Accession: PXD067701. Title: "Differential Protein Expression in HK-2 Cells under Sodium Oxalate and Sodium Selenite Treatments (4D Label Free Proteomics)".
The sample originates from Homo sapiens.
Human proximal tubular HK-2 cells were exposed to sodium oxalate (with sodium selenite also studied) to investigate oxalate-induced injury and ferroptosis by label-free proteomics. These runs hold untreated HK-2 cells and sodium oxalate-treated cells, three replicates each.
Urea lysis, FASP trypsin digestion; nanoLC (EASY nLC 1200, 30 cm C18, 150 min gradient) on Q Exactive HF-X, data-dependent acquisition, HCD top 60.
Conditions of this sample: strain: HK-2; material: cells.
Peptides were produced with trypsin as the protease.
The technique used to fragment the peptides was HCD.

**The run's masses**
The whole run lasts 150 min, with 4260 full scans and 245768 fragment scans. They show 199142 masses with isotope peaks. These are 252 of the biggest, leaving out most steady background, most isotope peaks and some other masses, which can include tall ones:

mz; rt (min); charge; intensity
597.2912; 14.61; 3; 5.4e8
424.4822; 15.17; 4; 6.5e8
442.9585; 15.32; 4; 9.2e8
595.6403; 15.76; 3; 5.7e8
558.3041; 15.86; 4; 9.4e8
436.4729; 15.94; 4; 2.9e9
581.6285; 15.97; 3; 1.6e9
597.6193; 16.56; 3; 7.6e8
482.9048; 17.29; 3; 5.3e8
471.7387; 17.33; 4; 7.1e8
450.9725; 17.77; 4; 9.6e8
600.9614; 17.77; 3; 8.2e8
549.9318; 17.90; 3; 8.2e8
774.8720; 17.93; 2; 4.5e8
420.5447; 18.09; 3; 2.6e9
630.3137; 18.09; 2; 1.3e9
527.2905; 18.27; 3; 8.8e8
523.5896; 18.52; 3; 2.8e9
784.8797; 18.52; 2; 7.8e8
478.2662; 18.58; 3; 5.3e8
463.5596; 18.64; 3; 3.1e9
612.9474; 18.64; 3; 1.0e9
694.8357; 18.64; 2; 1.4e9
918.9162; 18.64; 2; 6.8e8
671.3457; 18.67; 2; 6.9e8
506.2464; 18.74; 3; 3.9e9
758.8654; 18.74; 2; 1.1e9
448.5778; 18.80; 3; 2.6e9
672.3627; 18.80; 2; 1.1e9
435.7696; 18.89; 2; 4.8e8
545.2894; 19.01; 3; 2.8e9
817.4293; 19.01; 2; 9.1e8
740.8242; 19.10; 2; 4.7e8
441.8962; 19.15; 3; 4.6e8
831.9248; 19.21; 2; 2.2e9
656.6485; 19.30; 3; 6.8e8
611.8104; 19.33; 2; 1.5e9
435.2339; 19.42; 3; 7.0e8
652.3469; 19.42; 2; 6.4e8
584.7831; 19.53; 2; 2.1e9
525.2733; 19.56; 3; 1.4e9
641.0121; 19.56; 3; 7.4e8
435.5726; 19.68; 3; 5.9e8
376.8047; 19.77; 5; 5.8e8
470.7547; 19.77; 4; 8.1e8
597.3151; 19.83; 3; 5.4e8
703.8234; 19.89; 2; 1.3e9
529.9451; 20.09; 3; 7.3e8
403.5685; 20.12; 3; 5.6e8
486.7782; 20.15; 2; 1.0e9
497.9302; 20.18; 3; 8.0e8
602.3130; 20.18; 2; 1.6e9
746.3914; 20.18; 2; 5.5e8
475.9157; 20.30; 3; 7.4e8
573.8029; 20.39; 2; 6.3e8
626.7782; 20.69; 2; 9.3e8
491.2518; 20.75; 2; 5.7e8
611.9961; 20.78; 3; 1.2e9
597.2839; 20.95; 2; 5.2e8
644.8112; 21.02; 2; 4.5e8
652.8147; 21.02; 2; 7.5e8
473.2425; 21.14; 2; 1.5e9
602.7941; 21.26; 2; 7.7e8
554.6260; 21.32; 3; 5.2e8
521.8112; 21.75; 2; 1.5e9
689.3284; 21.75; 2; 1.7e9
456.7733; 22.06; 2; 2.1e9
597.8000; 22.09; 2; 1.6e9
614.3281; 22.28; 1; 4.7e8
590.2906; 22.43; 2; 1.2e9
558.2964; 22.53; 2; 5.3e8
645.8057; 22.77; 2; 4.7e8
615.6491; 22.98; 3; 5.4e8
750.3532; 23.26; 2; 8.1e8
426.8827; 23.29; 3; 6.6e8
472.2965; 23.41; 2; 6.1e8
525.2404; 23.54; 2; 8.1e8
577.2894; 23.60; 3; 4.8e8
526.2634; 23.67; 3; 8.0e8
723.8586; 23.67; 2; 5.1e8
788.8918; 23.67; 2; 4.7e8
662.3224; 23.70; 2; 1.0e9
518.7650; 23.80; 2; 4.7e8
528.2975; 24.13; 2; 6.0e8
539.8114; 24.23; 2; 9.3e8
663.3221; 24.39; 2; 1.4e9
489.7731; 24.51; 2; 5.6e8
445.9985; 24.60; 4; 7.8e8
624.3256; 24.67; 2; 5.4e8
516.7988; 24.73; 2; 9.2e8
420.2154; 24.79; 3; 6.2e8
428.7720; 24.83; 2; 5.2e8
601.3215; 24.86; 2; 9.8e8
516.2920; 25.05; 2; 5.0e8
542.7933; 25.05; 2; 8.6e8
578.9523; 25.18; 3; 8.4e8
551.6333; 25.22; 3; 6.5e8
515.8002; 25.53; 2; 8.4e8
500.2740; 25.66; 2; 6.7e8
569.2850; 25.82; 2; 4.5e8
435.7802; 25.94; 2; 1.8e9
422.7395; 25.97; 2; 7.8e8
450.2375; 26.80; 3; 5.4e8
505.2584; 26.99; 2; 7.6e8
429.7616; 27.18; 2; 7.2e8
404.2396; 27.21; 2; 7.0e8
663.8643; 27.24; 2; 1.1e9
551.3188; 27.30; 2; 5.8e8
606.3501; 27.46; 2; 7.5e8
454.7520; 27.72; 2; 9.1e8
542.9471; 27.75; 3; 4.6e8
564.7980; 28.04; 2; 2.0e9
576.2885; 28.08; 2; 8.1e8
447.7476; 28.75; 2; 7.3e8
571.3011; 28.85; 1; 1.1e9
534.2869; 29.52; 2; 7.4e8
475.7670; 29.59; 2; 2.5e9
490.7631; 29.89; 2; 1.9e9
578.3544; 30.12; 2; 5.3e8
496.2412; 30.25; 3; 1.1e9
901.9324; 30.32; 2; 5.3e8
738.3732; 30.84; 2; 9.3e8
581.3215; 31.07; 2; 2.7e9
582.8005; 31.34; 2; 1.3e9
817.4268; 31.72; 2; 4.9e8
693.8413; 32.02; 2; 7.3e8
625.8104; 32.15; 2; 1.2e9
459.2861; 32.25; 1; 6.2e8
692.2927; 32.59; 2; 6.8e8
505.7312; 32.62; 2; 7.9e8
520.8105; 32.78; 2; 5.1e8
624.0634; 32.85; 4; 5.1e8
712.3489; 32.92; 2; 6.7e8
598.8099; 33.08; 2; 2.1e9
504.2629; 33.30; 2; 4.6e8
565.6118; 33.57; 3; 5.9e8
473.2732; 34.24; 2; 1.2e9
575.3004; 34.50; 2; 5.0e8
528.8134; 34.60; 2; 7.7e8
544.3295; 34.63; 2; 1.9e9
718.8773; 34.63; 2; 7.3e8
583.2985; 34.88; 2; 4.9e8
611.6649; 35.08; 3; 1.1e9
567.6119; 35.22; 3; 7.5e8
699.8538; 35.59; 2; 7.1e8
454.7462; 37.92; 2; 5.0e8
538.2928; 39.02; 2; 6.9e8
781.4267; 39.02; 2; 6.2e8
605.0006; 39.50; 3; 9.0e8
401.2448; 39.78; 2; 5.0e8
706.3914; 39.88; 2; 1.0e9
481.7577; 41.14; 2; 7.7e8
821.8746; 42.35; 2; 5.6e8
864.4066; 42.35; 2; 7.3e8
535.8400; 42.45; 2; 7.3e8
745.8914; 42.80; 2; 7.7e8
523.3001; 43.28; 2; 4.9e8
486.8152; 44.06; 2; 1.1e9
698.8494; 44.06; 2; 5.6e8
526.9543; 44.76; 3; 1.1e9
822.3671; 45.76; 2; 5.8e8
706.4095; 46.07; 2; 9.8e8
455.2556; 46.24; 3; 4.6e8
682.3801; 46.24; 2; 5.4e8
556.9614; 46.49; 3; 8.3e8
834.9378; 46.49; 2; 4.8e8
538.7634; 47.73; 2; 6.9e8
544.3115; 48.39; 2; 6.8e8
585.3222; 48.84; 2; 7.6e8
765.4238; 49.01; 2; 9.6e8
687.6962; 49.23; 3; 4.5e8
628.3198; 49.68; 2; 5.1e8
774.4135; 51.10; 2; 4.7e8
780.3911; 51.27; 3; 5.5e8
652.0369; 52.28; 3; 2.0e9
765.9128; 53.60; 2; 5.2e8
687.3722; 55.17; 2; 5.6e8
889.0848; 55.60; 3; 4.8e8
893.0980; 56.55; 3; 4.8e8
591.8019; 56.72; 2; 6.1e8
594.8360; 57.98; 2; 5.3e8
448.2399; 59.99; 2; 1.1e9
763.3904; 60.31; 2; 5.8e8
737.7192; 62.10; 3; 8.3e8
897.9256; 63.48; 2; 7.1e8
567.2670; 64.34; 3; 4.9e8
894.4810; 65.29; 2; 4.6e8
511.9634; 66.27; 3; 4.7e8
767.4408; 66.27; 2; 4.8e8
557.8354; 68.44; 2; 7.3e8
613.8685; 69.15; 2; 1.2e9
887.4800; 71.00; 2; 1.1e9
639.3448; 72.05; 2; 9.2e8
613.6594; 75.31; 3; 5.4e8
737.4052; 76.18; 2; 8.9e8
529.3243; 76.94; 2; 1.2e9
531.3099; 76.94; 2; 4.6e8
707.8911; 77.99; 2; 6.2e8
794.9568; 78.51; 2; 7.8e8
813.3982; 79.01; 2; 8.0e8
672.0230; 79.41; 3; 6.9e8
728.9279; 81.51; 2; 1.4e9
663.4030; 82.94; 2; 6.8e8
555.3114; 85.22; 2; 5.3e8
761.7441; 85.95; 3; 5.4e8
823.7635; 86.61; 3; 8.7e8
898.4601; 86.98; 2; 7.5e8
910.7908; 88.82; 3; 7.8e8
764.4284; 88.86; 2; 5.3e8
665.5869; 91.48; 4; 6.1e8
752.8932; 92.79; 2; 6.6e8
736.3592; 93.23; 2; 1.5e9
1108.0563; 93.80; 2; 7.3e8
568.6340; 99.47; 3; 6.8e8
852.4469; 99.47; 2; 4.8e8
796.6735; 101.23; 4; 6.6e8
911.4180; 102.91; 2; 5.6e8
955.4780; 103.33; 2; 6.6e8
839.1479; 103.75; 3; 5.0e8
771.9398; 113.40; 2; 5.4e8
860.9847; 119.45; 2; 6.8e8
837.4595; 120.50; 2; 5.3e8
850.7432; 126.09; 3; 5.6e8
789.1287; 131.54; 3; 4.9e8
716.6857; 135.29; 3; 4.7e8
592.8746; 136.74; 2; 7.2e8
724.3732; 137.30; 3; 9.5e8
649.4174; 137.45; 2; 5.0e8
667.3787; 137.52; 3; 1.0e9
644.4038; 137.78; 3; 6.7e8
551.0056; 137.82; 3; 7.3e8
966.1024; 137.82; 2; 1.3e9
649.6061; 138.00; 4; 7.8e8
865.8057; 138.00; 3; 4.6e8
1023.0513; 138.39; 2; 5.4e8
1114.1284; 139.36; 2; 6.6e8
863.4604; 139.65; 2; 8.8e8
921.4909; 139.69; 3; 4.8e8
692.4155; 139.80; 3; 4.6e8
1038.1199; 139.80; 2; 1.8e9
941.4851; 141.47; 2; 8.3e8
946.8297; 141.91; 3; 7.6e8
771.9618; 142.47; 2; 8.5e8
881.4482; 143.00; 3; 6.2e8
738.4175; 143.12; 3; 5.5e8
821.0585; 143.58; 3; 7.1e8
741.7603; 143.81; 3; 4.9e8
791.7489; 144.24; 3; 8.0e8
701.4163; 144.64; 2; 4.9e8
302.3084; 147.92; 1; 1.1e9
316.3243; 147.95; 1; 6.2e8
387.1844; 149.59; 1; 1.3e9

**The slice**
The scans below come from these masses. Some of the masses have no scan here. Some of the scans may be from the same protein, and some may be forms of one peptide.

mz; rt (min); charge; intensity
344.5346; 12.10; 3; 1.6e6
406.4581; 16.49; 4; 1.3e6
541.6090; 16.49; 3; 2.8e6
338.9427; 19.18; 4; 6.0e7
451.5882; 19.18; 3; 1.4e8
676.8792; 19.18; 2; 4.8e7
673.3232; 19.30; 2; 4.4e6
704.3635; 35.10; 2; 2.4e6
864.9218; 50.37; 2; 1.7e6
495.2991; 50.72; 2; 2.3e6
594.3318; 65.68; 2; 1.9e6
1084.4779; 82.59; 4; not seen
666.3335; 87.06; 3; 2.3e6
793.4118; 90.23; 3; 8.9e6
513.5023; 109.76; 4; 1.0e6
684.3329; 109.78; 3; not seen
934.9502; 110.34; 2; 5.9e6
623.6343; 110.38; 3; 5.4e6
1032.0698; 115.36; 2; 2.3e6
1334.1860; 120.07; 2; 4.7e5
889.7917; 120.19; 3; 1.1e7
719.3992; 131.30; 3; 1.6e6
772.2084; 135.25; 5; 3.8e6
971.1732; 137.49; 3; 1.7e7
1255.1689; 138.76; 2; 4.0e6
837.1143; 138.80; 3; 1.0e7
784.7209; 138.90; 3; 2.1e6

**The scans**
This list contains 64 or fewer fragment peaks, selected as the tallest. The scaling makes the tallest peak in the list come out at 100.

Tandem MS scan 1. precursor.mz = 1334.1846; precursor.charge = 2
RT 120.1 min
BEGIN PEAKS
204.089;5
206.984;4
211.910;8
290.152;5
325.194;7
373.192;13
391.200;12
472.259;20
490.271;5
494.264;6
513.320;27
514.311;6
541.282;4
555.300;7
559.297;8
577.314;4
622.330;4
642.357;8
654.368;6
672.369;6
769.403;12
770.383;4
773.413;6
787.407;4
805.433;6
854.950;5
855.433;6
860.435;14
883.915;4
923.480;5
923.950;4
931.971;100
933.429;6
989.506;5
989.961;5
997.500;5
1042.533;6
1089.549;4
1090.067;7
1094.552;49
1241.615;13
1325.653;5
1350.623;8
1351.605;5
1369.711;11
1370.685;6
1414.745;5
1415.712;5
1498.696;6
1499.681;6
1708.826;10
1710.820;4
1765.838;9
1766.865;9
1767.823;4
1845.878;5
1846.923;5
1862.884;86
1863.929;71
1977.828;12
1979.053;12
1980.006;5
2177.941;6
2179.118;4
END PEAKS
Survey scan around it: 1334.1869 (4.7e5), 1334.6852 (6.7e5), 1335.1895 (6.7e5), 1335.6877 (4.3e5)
Top candidate: AAFTVSLDPGPLEQFPHSMEPQLR, probability 99%
Source protein: mRNA turnover protein 4 homolog (MRTO4, Q9UKD2)
Fragment ions:
290.152 b3
373.192 b4-18
391.200 b4
472.259 b5-18
490.271 b5
494.264 int. PGPLE
513.320 y4
559.297 b6-18
642.357 y5
672.369 b7-18
773.413 y6
787.407 b8-18
854.950 y14^2
860.435 y7
931.971 y16^2
997.500 y8
1089.549 y19^2
1094.552 y9
1241.615 y10
1325.653 parent-17^2
1498.696 y12
1708.826 y14
1765.838 y15
1845.878 y16-17

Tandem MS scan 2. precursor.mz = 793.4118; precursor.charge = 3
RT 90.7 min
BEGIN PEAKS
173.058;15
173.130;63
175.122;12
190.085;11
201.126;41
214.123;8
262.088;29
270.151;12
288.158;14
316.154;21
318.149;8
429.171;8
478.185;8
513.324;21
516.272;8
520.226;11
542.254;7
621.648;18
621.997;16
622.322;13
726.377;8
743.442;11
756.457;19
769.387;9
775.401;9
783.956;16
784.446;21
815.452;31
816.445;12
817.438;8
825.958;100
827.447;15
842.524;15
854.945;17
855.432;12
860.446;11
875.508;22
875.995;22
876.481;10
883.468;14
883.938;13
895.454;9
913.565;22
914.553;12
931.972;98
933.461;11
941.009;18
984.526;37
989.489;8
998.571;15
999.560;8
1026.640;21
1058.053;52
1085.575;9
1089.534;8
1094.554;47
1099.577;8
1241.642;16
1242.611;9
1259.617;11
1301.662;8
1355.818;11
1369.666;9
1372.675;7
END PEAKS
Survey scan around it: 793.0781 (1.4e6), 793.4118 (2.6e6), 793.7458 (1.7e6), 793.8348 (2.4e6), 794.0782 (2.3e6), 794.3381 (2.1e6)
Compared with scan 1, this peptide measures about 289.14 Da lighter. The peaks in common include scan 1's y4, y7, y9, y10, y14^2, y16^2 and y19^2. Moved by the same mass: scan 1's b5 to 201.126 (b2 here).
Top candidate: TVSLDPGPLEQFPHSMEPQLR, probability 90%
Source protein: mRNA turnover protein 4 homolog (MRTO4, Q9UKD2)
Fragment ions:
173.130 a2
175.122 y1
201.126 b2
270.151 b3-18
288.158 b3
316.154 int. SLD
513.324 y4
516.272 b5
622.322 int. PGPLEQ
854.945 y14^2
860.446 y7
931.972 y16^2
933.461 b17^2
989.489 y17^2
1089.534 y19^2
1094.554 y9
1241.642 y10
1369.666 y11

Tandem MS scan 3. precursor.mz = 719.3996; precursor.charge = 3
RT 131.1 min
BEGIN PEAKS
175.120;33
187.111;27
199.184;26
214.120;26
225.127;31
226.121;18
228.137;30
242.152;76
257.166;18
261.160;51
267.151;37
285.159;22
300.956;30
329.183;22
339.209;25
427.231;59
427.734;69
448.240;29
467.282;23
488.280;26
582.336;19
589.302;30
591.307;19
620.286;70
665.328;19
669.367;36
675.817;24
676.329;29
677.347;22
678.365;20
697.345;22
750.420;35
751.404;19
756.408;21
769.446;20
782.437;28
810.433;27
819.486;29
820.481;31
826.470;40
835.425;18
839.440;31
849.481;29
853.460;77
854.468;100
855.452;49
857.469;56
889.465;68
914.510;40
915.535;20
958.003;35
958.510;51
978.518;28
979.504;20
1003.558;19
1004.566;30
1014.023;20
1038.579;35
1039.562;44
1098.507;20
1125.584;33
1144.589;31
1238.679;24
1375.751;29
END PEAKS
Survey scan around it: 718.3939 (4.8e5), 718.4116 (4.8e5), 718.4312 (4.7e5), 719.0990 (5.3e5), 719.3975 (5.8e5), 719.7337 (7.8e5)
Top candidate: LQSNPLQHLFEVYVQVNK, probability 99%
Source protein: Probable arginine--tRNA ligase, mitochondrial (RARS2, Q5T160)
Fragment ions:
225.127 b2-17
242.152 b2
261.160 y2
329.183 b3
488.280 y4
750.420 y6
849.481 y7
857.469 y14^2
958.003 y16^2
958.510 y16^2+i
978.518 y8
1125.584 y9
1238.679 y10
1375.751 y11

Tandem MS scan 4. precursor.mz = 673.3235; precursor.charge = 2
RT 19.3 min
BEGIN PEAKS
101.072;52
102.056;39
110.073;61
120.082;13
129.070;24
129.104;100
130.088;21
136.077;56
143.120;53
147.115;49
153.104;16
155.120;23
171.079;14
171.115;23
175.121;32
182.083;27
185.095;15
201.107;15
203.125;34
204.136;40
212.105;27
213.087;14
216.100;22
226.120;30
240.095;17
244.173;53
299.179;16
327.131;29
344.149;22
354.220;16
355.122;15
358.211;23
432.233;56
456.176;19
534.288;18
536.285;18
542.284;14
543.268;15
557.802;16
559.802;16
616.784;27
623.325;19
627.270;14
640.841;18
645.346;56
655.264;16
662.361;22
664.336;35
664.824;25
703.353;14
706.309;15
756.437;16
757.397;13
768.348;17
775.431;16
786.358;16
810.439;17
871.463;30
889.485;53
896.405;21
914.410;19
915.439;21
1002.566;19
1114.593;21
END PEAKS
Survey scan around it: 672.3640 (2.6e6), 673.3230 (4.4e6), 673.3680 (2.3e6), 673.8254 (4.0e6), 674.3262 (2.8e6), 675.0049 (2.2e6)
Top candidate: EQDYHLQPMGK, probability 85%
Source protein: Anoctamin-6 (ANO6, Q4KMQ2)
Fragment ions:
101.072 Imm-Q
102.056 a1
110.073 Imm-H
129.104 y1-18
130.088 y1-17
136.077 Imm-Y
147.115 y1
204.136 y2
432.233 y4
543.268 y5-17
786.358 b6
810.439 y7
896.405 b7-18
914.410 b7

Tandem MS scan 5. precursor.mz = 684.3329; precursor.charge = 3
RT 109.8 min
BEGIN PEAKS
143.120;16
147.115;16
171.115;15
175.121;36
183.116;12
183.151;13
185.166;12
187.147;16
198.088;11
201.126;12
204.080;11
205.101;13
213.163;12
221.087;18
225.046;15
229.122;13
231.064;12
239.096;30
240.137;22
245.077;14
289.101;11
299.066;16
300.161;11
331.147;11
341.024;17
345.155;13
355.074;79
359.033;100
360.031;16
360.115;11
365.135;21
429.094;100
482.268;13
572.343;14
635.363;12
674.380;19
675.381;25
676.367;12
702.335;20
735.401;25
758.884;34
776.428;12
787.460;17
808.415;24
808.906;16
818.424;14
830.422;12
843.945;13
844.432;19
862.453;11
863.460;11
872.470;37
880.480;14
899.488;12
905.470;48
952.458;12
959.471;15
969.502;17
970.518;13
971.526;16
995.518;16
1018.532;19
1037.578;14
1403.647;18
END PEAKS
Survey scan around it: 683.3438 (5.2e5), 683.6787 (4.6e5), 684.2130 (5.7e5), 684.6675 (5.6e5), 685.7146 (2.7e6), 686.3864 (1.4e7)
Top candidate: FGC[Carbamidomethyl]AVIEDTWHYFLHR, probability 99%
Source protein: Methylsterol monooxygenase 1 (MSMO1, Q15800)
Fragment ions:
175.121 y1
205.101 b2
365.135 b3
572.343 y4
702.335 y10^2
735.401 y5
758.884 y11^2
808.415 y12^2
843.945 y13^2
872.470 y6
952.458 y15^2
1403.647 y10

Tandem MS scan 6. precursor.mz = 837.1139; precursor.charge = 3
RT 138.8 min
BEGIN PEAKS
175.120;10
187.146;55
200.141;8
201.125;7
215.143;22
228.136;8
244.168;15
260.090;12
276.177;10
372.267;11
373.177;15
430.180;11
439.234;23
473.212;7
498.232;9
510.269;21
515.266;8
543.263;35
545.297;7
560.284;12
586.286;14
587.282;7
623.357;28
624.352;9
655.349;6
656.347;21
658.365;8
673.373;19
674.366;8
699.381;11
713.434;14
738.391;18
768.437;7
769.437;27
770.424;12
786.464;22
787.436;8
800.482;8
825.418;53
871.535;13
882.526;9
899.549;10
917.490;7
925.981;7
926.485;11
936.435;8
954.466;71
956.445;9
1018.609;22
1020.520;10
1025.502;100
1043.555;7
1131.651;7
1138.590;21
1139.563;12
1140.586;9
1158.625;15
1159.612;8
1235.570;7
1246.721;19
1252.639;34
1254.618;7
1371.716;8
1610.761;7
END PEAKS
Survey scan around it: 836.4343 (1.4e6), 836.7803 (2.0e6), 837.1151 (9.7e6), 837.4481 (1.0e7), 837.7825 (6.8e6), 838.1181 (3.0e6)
Top candidate: QFGNILILSGDVNLAESDLAYTR, probability 99%
Source protein: Spermine synthase (SMS, P52788)
Fragment ions:
175.120 y1
200.141 int. NI-28
201.125 int. LS
228.136 int. NI
260.090 int. SGD
373.177 int. LSGD
430.180 b4-17
439.234 y3
510.269 y4
543.263 b5-17
560.284 b5
623.357 y5
655.349 b6-18
656.347 b6-17
673.373 b6
738.391 y6
768.437 b7-18
769.437 b7-17
786.464 b7
825.418 y7
882.526 b8-17
899.549 b8
936.435 y8-18
954.466 y8
1025.502 y9
1138.590 y10
1140.586 b11-18
1158.625 b11
1235.570 y11-17
1252.639 y11
1371.716 b13
1610.761 y15

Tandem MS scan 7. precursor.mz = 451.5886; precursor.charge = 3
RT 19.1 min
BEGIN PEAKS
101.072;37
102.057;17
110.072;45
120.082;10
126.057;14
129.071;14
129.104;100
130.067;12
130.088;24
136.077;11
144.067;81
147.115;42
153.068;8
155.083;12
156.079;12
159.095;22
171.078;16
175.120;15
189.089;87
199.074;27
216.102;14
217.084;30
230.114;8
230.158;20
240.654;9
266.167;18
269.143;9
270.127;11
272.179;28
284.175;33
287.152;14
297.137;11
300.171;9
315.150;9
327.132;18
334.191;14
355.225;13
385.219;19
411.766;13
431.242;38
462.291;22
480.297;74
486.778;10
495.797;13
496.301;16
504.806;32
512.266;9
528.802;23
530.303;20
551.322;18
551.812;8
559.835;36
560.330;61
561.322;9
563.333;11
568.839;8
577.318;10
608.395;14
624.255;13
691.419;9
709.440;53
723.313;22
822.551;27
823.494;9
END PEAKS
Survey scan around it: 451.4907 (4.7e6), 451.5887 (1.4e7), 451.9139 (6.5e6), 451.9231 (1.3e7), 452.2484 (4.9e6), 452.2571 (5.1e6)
Top candidate: DTQWITKPVHK, probability 99%
Source protein: Large ribosomal subunit protein eL15 (RPL15, P61313)
Fragment ions:
101.072 Imm-Q
110.072 Imm-H
129.104 y1-18
130.088 y1-17
147.115 y1
159.095 Imm-W
189.089 a2
199.074 b2-18
217.084 b2
230.114 int. TQ
240.654 y4^2
284.175 y2
287.152 int. QW-28
315.150 int. QW
327.132 b3-18
334.191 int. PVH
355.225 y6^2
411.766 y7^2
462.291 y4-18
480.297 y4
504.806 y8^2
559.835 y9-18^2
560.330 y9-17^2
568.839 y9^2
608.395 y5
709.440 y6

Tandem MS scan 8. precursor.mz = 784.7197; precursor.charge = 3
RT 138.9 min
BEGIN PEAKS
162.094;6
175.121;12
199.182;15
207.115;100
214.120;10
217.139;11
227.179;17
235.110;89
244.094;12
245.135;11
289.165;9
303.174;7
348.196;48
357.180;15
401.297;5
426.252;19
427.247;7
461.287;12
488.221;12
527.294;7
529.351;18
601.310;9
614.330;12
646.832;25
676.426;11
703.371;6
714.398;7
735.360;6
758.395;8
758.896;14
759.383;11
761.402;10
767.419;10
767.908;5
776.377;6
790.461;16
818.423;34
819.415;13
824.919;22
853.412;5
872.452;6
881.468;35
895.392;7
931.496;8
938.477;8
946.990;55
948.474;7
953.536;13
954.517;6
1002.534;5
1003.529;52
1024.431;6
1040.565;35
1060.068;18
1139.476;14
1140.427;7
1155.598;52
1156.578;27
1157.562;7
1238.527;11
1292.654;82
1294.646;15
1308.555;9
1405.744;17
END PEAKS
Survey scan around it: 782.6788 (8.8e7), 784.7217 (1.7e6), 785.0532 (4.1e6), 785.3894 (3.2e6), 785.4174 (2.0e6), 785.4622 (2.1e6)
Top candidate: SSPSLDQMFDAEILGFSTPPGR, probability 90%
Source protein: Protein SYS1 homolog (SYS1, Q8N2H4)
Fragment ions:
175.121 y1
426.252 y4
527.294 y5
614.330 y6
761.402 y7
818.423 y8
819.415 y15^2
931.496 y9
1155.598 y11-18
1308.555 b12

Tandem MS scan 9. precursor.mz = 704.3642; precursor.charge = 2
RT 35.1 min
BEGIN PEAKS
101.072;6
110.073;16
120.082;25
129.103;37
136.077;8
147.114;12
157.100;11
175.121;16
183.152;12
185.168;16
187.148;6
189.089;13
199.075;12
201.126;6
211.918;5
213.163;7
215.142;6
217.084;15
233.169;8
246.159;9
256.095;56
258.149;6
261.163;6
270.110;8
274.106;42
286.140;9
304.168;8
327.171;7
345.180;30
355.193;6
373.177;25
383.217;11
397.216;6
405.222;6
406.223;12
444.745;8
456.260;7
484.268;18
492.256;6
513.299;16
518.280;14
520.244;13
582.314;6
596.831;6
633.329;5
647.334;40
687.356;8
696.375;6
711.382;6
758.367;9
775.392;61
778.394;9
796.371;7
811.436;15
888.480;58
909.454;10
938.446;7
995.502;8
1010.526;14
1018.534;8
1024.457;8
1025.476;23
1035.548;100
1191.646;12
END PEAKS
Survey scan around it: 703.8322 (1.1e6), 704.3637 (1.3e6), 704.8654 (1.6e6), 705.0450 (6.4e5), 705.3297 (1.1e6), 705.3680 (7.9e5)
Top candidate: DTGVFLQYTHAR, probability 99%
Source protein: Probable arginine--tRNA ligase, mitochondrial (RARS2, Q5T160)
Fragment ions:
101.072 Imm-Q
110.073 Imm-H
120.082 Imm-F
129.103 int. GV-28
136.077 Imm-Y
157.100 int. GV
175.121 y1
189.089 a2
199.075 b2-18
217.084 b2
233.169 int. FL-28
246.159 y2
256.095 b3-18
258.149 int. TGV
261.163 int. FL
274.106 b3
304.168 int. GVF
345.180 a4
373.177 b4
383.217 y3
444.745 y7^2
484.268 y4
518.280 y8^2
520.244 b5
633.329 b6
647.334 y5
758.367 y6-17
775.392 y6
888.480 y7
1018.534 y8-17
1035.548 y8
1191.646 y10

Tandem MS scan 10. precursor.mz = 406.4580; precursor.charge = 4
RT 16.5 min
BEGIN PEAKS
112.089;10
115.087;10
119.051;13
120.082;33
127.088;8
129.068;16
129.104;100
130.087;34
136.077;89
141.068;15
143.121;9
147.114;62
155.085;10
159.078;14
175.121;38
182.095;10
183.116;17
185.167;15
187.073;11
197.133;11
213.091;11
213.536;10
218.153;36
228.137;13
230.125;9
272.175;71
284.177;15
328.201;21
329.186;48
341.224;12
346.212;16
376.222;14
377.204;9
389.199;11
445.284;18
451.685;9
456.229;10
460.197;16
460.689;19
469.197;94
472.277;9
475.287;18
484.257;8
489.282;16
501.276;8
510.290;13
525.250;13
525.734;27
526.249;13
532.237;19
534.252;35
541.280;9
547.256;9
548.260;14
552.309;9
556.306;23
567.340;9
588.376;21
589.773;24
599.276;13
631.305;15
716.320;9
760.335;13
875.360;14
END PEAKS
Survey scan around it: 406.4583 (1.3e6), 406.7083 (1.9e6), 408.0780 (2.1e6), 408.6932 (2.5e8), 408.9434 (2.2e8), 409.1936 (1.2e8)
Top candidate: DNDHSRPDIQVQAK, probability 90%
Source protein: Probable arginine--tRNA ligase, mitochondrial (RARS2, Q5T160)
Fragment ions:
112.089 Imm-R-17
129.104 y1-18
130.087 y1-17
147.114 y1
218.153 y2
328.201 y3-18
329.186 y3-17
341.224 int. IQV
346.212 y3
445.284 y4
456.229 int. SRPD
460.197 b8-18^2
460.689 b8-17^2
469.197 b8^2
525.734 b9^2
556.306 y5-17
589.773 b10^2

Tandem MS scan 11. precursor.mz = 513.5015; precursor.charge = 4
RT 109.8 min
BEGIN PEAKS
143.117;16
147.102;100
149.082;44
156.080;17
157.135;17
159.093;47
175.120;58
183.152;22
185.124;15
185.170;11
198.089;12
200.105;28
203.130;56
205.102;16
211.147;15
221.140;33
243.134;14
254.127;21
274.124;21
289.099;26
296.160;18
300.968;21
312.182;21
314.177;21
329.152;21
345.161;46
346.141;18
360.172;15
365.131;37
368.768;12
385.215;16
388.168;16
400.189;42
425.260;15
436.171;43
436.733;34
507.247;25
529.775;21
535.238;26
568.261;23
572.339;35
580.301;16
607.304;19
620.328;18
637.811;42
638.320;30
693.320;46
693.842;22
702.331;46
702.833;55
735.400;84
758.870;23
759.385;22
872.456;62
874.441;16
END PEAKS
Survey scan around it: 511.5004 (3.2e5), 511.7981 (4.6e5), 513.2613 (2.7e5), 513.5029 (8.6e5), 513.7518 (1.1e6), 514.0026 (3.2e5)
Same neutral mass as scan 5, in a different charge state and at about the same time. Recurring here: scan 5's b2, b3, y1, y4, y5, y6, y10^2 and y11^2.
Top candidate: FGC[Carbamidomethyl]AVIEDTWHYFLHR, probability 99%
Source protein: Methylsterol monooxygenase 1 (MSMO1, Q15800)
Fragment ions:
159.093 Imm-W
175.120 y1
205.102 b2
243.134 int. IE
289.099 int. GC[Carbamidomethyl]A
312.182 y2
365.131 b3
388.168 int. GC[Carbamidomethyl]AV
425.260 y3
436.171 b4
436.733 y6^2
529.775 y7^2
535.238 b5
572.339 y4
580.301 y8^2
637.811 y9^2
693.320 y10-18^2
702.331 y10^2
702.833 y10^2+i
735.400 y5
758.870 y11^2
872.456 y6

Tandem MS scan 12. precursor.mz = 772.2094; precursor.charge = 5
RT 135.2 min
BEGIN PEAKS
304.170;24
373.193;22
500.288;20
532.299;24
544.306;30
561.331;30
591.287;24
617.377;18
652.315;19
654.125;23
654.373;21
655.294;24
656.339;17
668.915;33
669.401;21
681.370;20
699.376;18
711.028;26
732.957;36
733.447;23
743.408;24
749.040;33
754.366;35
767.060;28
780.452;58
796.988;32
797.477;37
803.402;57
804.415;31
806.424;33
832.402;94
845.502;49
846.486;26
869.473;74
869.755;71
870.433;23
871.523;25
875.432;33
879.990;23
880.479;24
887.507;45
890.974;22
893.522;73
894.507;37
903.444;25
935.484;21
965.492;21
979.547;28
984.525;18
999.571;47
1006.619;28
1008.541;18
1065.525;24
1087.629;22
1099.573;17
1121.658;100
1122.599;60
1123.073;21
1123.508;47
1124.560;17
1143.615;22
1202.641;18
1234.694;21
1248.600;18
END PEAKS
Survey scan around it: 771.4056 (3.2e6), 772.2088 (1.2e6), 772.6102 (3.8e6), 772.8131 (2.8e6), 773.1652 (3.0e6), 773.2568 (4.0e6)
Top candidate: IYPHGLVLLDLQSYDGDAQGKEEIDSILNKVEER, probability 90%
Source protein: Spermine synthase (SMS, P52788)
Fragment ions:
304.170 y2
544.306 y9^2
561.331 b10^2
681.370 b6
749.040 y20^3
780.452 b7
803.402 y21^3
832.402 y22^3
869.473 y7-18
879.990 y15^2
887.507 y7
893.522 b8
935.484 y16-17^2
1006.619 b9
1065.525 y19^2
1087.629 y9
1121.658 b10
1123.073 y20^2
1202.641 y10

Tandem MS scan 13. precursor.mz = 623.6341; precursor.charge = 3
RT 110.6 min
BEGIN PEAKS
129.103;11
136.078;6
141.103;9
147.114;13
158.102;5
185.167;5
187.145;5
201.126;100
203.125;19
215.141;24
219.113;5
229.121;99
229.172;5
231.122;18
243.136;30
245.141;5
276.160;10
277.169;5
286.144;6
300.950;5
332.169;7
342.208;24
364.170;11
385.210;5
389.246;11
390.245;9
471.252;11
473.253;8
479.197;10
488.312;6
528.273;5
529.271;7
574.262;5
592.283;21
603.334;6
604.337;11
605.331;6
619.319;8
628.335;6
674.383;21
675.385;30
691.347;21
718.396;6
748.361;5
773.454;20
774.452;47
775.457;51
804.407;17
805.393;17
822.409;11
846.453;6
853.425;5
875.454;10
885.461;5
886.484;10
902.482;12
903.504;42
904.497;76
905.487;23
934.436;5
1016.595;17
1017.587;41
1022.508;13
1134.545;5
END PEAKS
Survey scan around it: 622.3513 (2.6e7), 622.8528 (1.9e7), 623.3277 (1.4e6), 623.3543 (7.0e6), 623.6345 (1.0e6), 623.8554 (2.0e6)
Top candidate: MVTMVEIDQMVIDGC[Carbamidomethyl]K, probability 90%
Source protein: Spermine synthase (SMS, P52788)
Fragment ions:
129.103 y1-18
147.114 y1
203.125 a2
231.122 b2
332.169 b3
364.170 y3
479.197 y4
574.262 y5-18
592.283 y5
691.347 y6
804.407 b7
822.409 y7
Likely also present: DLLEVADVLEK (2+, m/z 622.35): b2 229.121, y2 276.160, b3 342.208, y3 389.246, b4 471.252, y4 488.312, y6 674.383, y7 773.454

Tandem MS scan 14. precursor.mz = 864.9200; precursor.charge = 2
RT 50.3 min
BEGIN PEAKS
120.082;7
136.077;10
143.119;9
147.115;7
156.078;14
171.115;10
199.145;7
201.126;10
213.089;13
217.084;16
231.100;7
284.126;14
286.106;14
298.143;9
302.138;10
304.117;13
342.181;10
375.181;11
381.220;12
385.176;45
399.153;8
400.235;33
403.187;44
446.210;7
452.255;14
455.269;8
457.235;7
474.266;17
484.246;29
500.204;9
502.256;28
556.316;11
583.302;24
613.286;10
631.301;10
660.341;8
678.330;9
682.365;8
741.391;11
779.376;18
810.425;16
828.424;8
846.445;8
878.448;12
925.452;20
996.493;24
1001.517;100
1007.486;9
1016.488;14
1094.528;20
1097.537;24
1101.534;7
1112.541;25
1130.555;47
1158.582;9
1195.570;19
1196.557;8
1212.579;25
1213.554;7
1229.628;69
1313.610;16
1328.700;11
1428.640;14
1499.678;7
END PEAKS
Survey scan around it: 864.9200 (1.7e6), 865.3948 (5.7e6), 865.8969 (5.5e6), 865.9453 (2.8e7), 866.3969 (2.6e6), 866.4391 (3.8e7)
Top candidate: AVTDFTSEVTYDPAGR, probability 99%
Source protein: Tryptophan--tRNA ligase, mitochondrial (WARS2, Q9UGM6)
Fragment ions:
120.082 Imm-F
136.077 Imm-Y
143.119 a2
171.115 b2
400.235 y4
678.330 y6
779.376 y7
878.448 y8
1007.486 y9
1094.528 y10
1195.570 y11
1196.557 b11-18
Likely also present: ETADTDTADQVMASFK (2+, m/z 865.40): y1 147.115, b2 231.100, b3 302.138, y3 381.220, y4 452.255, y5 583.302, y6 682.365, y7 810.425, y8 925.452, y9 996.493, y10 1097.537, y13 1428.640, y14 1499.678

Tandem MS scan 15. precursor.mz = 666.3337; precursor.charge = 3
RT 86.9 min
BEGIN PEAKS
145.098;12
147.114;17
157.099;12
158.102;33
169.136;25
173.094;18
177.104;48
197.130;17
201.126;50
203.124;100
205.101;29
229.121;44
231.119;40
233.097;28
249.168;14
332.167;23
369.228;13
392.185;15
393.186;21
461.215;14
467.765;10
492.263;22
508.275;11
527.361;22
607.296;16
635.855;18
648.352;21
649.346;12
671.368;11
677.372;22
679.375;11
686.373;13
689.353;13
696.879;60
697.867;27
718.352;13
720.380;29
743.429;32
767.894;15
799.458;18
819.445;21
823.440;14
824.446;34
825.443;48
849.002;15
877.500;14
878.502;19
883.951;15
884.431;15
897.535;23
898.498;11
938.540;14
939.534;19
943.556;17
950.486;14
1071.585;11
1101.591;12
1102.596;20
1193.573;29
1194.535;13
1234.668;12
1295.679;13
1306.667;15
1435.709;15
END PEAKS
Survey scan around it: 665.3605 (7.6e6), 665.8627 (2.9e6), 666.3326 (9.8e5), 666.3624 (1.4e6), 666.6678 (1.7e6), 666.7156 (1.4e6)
Compared with scan 13, this peptide measures about 128.10 Da heavier. Shared peaks include scan 13's b2, b3 and y1. Shifted by that mass: that scan's y3 to 492.263 (y4 here), y4 to 607.296 (y5 here), y5 to 720.380 (y6 here), y6 to 819.445 (y7 here).
Top candidate: MVTMVEIDQMVIDGC[Carbamidomethyl]KK, probability 99%
Source protein: Spermine synthase (SMS, P52788)
Fragment ions:
147.114 y1
203.124 a2
231.119 b2
332.167 b3
461.215 int. TMVE
492.263 y4
607.296 y5
718.352 y12^2
720.380 y6
767.894 y13^2
819.445 y7
883.951 y15^2
950.486 y8
1193.573 y10
1306.667 y11
1435.709 y12

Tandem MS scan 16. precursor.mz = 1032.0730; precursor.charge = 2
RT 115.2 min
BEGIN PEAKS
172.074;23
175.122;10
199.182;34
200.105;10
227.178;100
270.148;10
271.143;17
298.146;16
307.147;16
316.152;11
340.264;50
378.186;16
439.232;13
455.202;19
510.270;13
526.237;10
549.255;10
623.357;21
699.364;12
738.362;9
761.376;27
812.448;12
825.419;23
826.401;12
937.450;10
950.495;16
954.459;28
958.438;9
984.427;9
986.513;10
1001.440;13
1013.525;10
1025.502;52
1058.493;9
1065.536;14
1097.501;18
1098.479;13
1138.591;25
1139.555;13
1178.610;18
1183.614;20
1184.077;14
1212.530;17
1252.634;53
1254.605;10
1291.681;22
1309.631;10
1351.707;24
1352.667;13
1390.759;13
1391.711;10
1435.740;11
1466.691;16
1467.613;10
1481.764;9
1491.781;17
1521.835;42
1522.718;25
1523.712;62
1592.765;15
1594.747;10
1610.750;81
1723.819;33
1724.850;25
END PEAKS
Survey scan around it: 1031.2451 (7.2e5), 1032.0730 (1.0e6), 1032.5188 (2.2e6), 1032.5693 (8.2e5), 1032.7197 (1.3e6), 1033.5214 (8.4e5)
Against scan 6, the neutral mass is about 446.19 Da lighter. The peaks in common include scan 6's y4, y5, y7, y8, y9, y10, y11 and y15. Shifted by that mass: scan 6's b6 to 227.178 (b2 here).
Top candidate: ILILSGDVNLAESDLAYTR, probability 99%
Source protein: Spermine synthase (SMS, P52788)
Fragment ions:
175.122 y1
199.182 a2
227.178 b2
316.152 int. SDL
340.264 b3
439.232 y3
510.270 y4
623.357 y5
825.419 y7
937.450 y8-17
954.459 y8
1025.502 y9
1138.591 y10
1252.634 y11
1351.707 y12
1466.691 y13
1523.712 y14
1592.765 y15-18
1610.750 y15

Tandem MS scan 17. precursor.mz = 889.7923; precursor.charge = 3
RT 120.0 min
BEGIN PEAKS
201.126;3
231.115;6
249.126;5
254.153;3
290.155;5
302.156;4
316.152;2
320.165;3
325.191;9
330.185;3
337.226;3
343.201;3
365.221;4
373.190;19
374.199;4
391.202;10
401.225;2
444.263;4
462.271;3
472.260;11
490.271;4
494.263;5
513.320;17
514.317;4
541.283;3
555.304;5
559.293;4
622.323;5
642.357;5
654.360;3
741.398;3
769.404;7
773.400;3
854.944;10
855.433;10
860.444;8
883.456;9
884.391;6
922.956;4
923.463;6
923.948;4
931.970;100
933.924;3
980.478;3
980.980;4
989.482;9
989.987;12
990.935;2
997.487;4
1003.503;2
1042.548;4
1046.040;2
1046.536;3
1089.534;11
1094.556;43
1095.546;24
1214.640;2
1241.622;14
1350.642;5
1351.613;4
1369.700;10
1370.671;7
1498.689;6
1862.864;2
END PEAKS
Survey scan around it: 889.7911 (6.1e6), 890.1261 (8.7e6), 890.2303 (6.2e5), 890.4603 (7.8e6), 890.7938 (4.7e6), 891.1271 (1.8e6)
The same neutral mass as scan 1, at another charge and at about the same time. Shared peaks include that scan's y7, y8, y9, y10, y12, y14^2, y16^2 and y19^2.
Top candidate: AAFTVSLDPGPLEQFPHSMEPQLR, probability 99%
Source protein: mRNA turnover protein 4 homolog (MRTO4, Q9UKD2)
Fragment ions:
201.126 int. TV
231.115 int. FT-18
249.126 int. FT
290.155 b3
316.152 int. SLD
320.165 int. AFT
365.221 int. PGPL
373.190 b4-18
391.202 b4
472.260 b5-18
490.271 b5
494.263 int. PGPLE
513.320 y4
559.293 b6-18
622.323 int. PGPLEQ
642.357 y5
773.400 y6
854.944 y14^2
860.444 y7
883.456 y15^2
922.956 y16-18^2
923.463 y16-17^2
931.970 y16^2
980.478 y8-17
980.980 y17-17^2
989.482 y17^2
989.987 y17^2+i
997.487 y8
1046.040 y18^2
1046.536 y18^2+i
1089.534 y19^2
1094.556 y9
1241.622 y10
1369.700 y11
1498.689 y12

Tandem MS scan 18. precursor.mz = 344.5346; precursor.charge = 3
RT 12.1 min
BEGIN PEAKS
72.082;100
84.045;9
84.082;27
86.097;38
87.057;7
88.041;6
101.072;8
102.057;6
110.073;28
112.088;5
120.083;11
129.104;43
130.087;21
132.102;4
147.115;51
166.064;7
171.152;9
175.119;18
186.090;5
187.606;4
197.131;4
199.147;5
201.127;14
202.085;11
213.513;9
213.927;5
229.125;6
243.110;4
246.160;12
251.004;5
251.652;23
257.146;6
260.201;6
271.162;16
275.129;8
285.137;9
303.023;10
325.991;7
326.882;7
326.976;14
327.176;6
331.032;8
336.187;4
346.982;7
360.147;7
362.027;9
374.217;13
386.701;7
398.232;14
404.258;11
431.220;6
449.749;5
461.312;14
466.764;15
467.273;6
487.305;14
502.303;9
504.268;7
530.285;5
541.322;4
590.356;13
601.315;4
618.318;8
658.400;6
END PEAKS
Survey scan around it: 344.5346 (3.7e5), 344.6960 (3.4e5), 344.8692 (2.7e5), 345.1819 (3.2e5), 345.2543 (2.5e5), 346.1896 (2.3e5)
Top candidate: VHHGVNQLK, probability 99%
Source protein: Large ribosomal subunit protein eL15 (RPL15, P61313)
Fragment ions:
72.082 Imm-V
84.045 Imm-Q-17
84.082 Imm-K-17
86.097 Imm-L/I
87.057 Imm-N
101.072 Imm-Q
110.073 Imm-H
129.104 y1-18
130.087 y1-17
147.115 y1
187.606 b3^2
243.110 int. NQ
251.652 y4^2
260.201 y2
275.129 int. HH
386.701 b7^2
398.232 y7^2
431.220 b4
466.764 y8^2
502.303 y4
530.285 b5
658.400 y6

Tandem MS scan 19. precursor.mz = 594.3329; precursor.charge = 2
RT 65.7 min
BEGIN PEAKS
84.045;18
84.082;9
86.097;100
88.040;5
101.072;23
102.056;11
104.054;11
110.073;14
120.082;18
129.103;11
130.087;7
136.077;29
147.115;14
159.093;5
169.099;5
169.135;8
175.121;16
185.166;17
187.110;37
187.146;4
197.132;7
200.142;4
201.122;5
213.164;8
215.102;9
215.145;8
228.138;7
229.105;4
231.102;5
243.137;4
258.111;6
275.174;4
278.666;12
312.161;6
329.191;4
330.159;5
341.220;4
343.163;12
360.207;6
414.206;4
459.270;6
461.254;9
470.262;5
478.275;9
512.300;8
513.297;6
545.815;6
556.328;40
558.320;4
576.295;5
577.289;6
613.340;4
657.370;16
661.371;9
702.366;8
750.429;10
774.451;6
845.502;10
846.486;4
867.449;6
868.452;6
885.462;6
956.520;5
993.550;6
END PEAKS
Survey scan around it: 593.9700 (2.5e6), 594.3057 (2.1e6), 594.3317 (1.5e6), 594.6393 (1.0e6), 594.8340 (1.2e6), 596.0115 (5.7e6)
Top candidate: DVQALSLWQK, probability 99%
Source protein: Probable arginine--tRNA ligase, mitochondrial (RARS2, Q5T160)
Fragment ions:
84.045 Imm-Q-17
84.082 Imm-K-17
86.097 Imm-L/I
88.040 a1
101.072 Imm-Q
129.103 y1-18
130.087 y1-17
147.115 y1
159.093 Imm-W
187.110 a2
215.102 b2
275.174 y2
343.163 b3
414.206 b4
461.254 y3
478.275 y8-18^2
556.328 y4-18
661.371 y5
774.451 y6
845.502 y7
956.520 y8-17

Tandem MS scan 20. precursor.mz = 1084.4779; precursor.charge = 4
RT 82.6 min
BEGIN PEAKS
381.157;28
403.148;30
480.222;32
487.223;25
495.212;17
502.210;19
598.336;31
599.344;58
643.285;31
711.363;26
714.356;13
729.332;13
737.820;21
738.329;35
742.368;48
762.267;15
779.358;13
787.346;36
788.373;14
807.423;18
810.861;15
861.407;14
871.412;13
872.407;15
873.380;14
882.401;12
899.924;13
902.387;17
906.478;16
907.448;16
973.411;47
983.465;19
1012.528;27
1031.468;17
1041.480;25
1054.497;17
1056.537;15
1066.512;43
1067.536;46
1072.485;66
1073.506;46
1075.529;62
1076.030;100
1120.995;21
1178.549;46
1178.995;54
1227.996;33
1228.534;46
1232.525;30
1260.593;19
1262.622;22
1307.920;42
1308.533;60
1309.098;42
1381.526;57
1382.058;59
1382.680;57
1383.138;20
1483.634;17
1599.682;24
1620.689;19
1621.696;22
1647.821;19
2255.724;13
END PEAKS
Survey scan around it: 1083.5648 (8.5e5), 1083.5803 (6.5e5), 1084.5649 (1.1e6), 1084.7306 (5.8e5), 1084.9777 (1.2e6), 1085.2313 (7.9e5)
Top candidate: DQHVYVC[Carbamidomethyl]AVC[Carbamidomethyl]QNVFC[Carbamidomethyl]VDC[Carbamidomethyl]DVFVHDSLHC[Carbamidomethyl]C[Carbamidomethyl]PGC[Carbamidomethyl]IHK, probability 90%
Source protein: General transcription factor IIH subunit 2-like protein (GTF2H2C, Q6P1K8) (or a close relative)
Fragment ions:
381.157 b3
480.222 b4
495.212 y12^3
502.210 int. VC[Carbamidomethyl]QN
643.285 b5
711.363 y6
737.820 b12^2
787.346 b13^2
810.861 y13^2
902.387 b7
973.411 b8
983.465 y16^2
1054.497 b9-18
1072.485 b9
1120.995 y18^2
1232.525 b10
1308.533 b21^2
1483.634 y12
1620.689 y13
1621.696 y13+i

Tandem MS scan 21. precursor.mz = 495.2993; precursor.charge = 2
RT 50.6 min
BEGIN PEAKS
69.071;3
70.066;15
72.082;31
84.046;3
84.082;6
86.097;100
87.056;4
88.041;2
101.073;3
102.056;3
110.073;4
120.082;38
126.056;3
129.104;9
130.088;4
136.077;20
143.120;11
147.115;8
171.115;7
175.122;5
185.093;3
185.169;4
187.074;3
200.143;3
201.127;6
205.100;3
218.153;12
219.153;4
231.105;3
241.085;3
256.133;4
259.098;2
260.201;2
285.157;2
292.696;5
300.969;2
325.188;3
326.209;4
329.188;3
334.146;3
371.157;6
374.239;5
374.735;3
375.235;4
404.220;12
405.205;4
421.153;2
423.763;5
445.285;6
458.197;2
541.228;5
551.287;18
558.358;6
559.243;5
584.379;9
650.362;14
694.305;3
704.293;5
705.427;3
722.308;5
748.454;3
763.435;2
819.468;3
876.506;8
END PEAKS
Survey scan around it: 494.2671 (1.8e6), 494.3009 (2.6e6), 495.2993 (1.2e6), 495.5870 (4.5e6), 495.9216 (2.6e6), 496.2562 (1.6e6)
Top candidate: IGNFIANLK, probability 98%
Source protein: Probable arginine--tRNA ligase, mitochondrial (RARS2, Q5T160)
Fragment ions:
84.082 Imm-K-17
86.097 Imm-L/I
87.056 Imm-N
120.082 Imm-F
129.104 y1-18
130.088 y1-17
143.120 a2
147.115 y1
171.115 b2
260.201 y2
285.157 b3
374.239 y3
445.285 y4
558.358 y5
705.427 y6
819.468 y7
876.506 y8

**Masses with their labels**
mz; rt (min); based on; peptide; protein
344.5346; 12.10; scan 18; VHHGVNQLK; RPL15
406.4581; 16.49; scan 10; DNDHSRPDIQVQAK; RARS2
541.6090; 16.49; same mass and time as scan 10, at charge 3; DNDHSRPDIQVQAK; RARS2
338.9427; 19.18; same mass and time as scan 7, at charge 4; DTQWITKPVHK; RPL15
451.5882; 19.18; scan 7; DTQWITKPVHK; RPL15
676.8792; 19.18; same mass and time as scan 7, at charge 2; DTQWITKPVHK; RPL15
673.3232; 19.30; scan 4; EQDYHLQPMGK; ANO6
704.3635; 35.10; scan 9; DTGVFLQYTHAR; RARS2
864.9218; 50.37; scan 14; AVTDFTSEVTYDPAGR; WARS2
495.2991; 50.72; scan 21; IGNFIANLK; RARS2
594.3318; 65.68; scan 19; DVQALSLWQK; RARS2
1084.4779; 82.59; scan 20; DQHVYVC[Carbamidomethyl]AVC[Carbamidomethyl]QNVFC[Carbamidomethyl]VDC[Carbamidomethyl]DVFVHDSLHC[Carbamidomethyl]C[Carbamidomethyl]PGC[Carbamidomethyl]IHK; GTF2H2C (or a close relative)
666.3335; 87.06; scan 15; MVTMVEIDQMVIDGC[Carbamidomethyl]KK; SMS
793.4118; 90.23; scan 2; TVSLDPGPLEQFPHSMEPQLR; MRTO4
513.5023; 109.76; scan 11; FGC[Carbamidomethyl]AVIEDTWHYFLHR; MSMO1
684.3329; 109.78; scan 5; FGC[Carbamidomethyl]AVIEDTWHYFLHR; MSMO1
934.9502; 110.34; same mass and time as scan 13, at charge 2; MVTMVEIDQMVIDGC[Carbamidomethyl]K; SMS
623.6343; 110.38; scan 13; MVTMVEIDQMVIDGC[Carbamidomethyl]K; SMS
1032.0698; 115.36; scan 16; ILILSGDVNLAESDLAYTR; SMS
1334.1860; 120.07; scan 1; AAFTVSLDPGPLEQFPHSMEPQLR; MRTO4
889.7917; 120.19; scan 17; AAFTVSLDPGPLEQFPHSMEPQLR; MRTO4
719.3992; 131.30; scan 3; LQSNPLQHLFEVYVQVNK; RARS2
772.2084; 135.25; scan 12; IYPHGLVLLDLQSYDGDAQGKEEIDSILNKVEER; SMS
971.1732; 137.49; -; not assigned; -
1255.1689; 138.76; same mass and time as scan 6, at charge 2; QFGNILILSGDVNLAESDLAYTR; SMS
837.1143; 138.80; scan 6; QFGNILILSGDVNLAESDLAYTR; SMS
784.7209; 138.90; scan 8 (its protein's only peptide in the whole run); SSPSLDQMFDAEILGFSTPPGR; SYS1 (rests on one peptide)

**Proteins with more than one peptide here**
- Scans 1, 2 and 17: 2 peptides of mRNA turnover protein 4 homolog (MRTO4, Q9UKD2). These scans cover residues 131-154 of its 239 residues.
- Scans 3, 9, 10, 19 and 21: 5 peptides of Probable arginine--tRNA ligase, mitochondrial (RARS2, Q5T160). These scans cover residues 53-66, 150-158, 194-211, 234-243 and 458-469 of its 578 residues.
- Scans 6, 12, 13, 15 and 16: 5 peptides of Spermine synthase (SMS, P52788). These scans cover residues 63-96, 157-179 and 215-231 of its 366 residues.
- Scans 7 and 18: 2 peptides of Large ribosomal subunit protein eL15 (RPL15, P61313). These scans cover residues 85-93 and 147-157 of its 204 residues.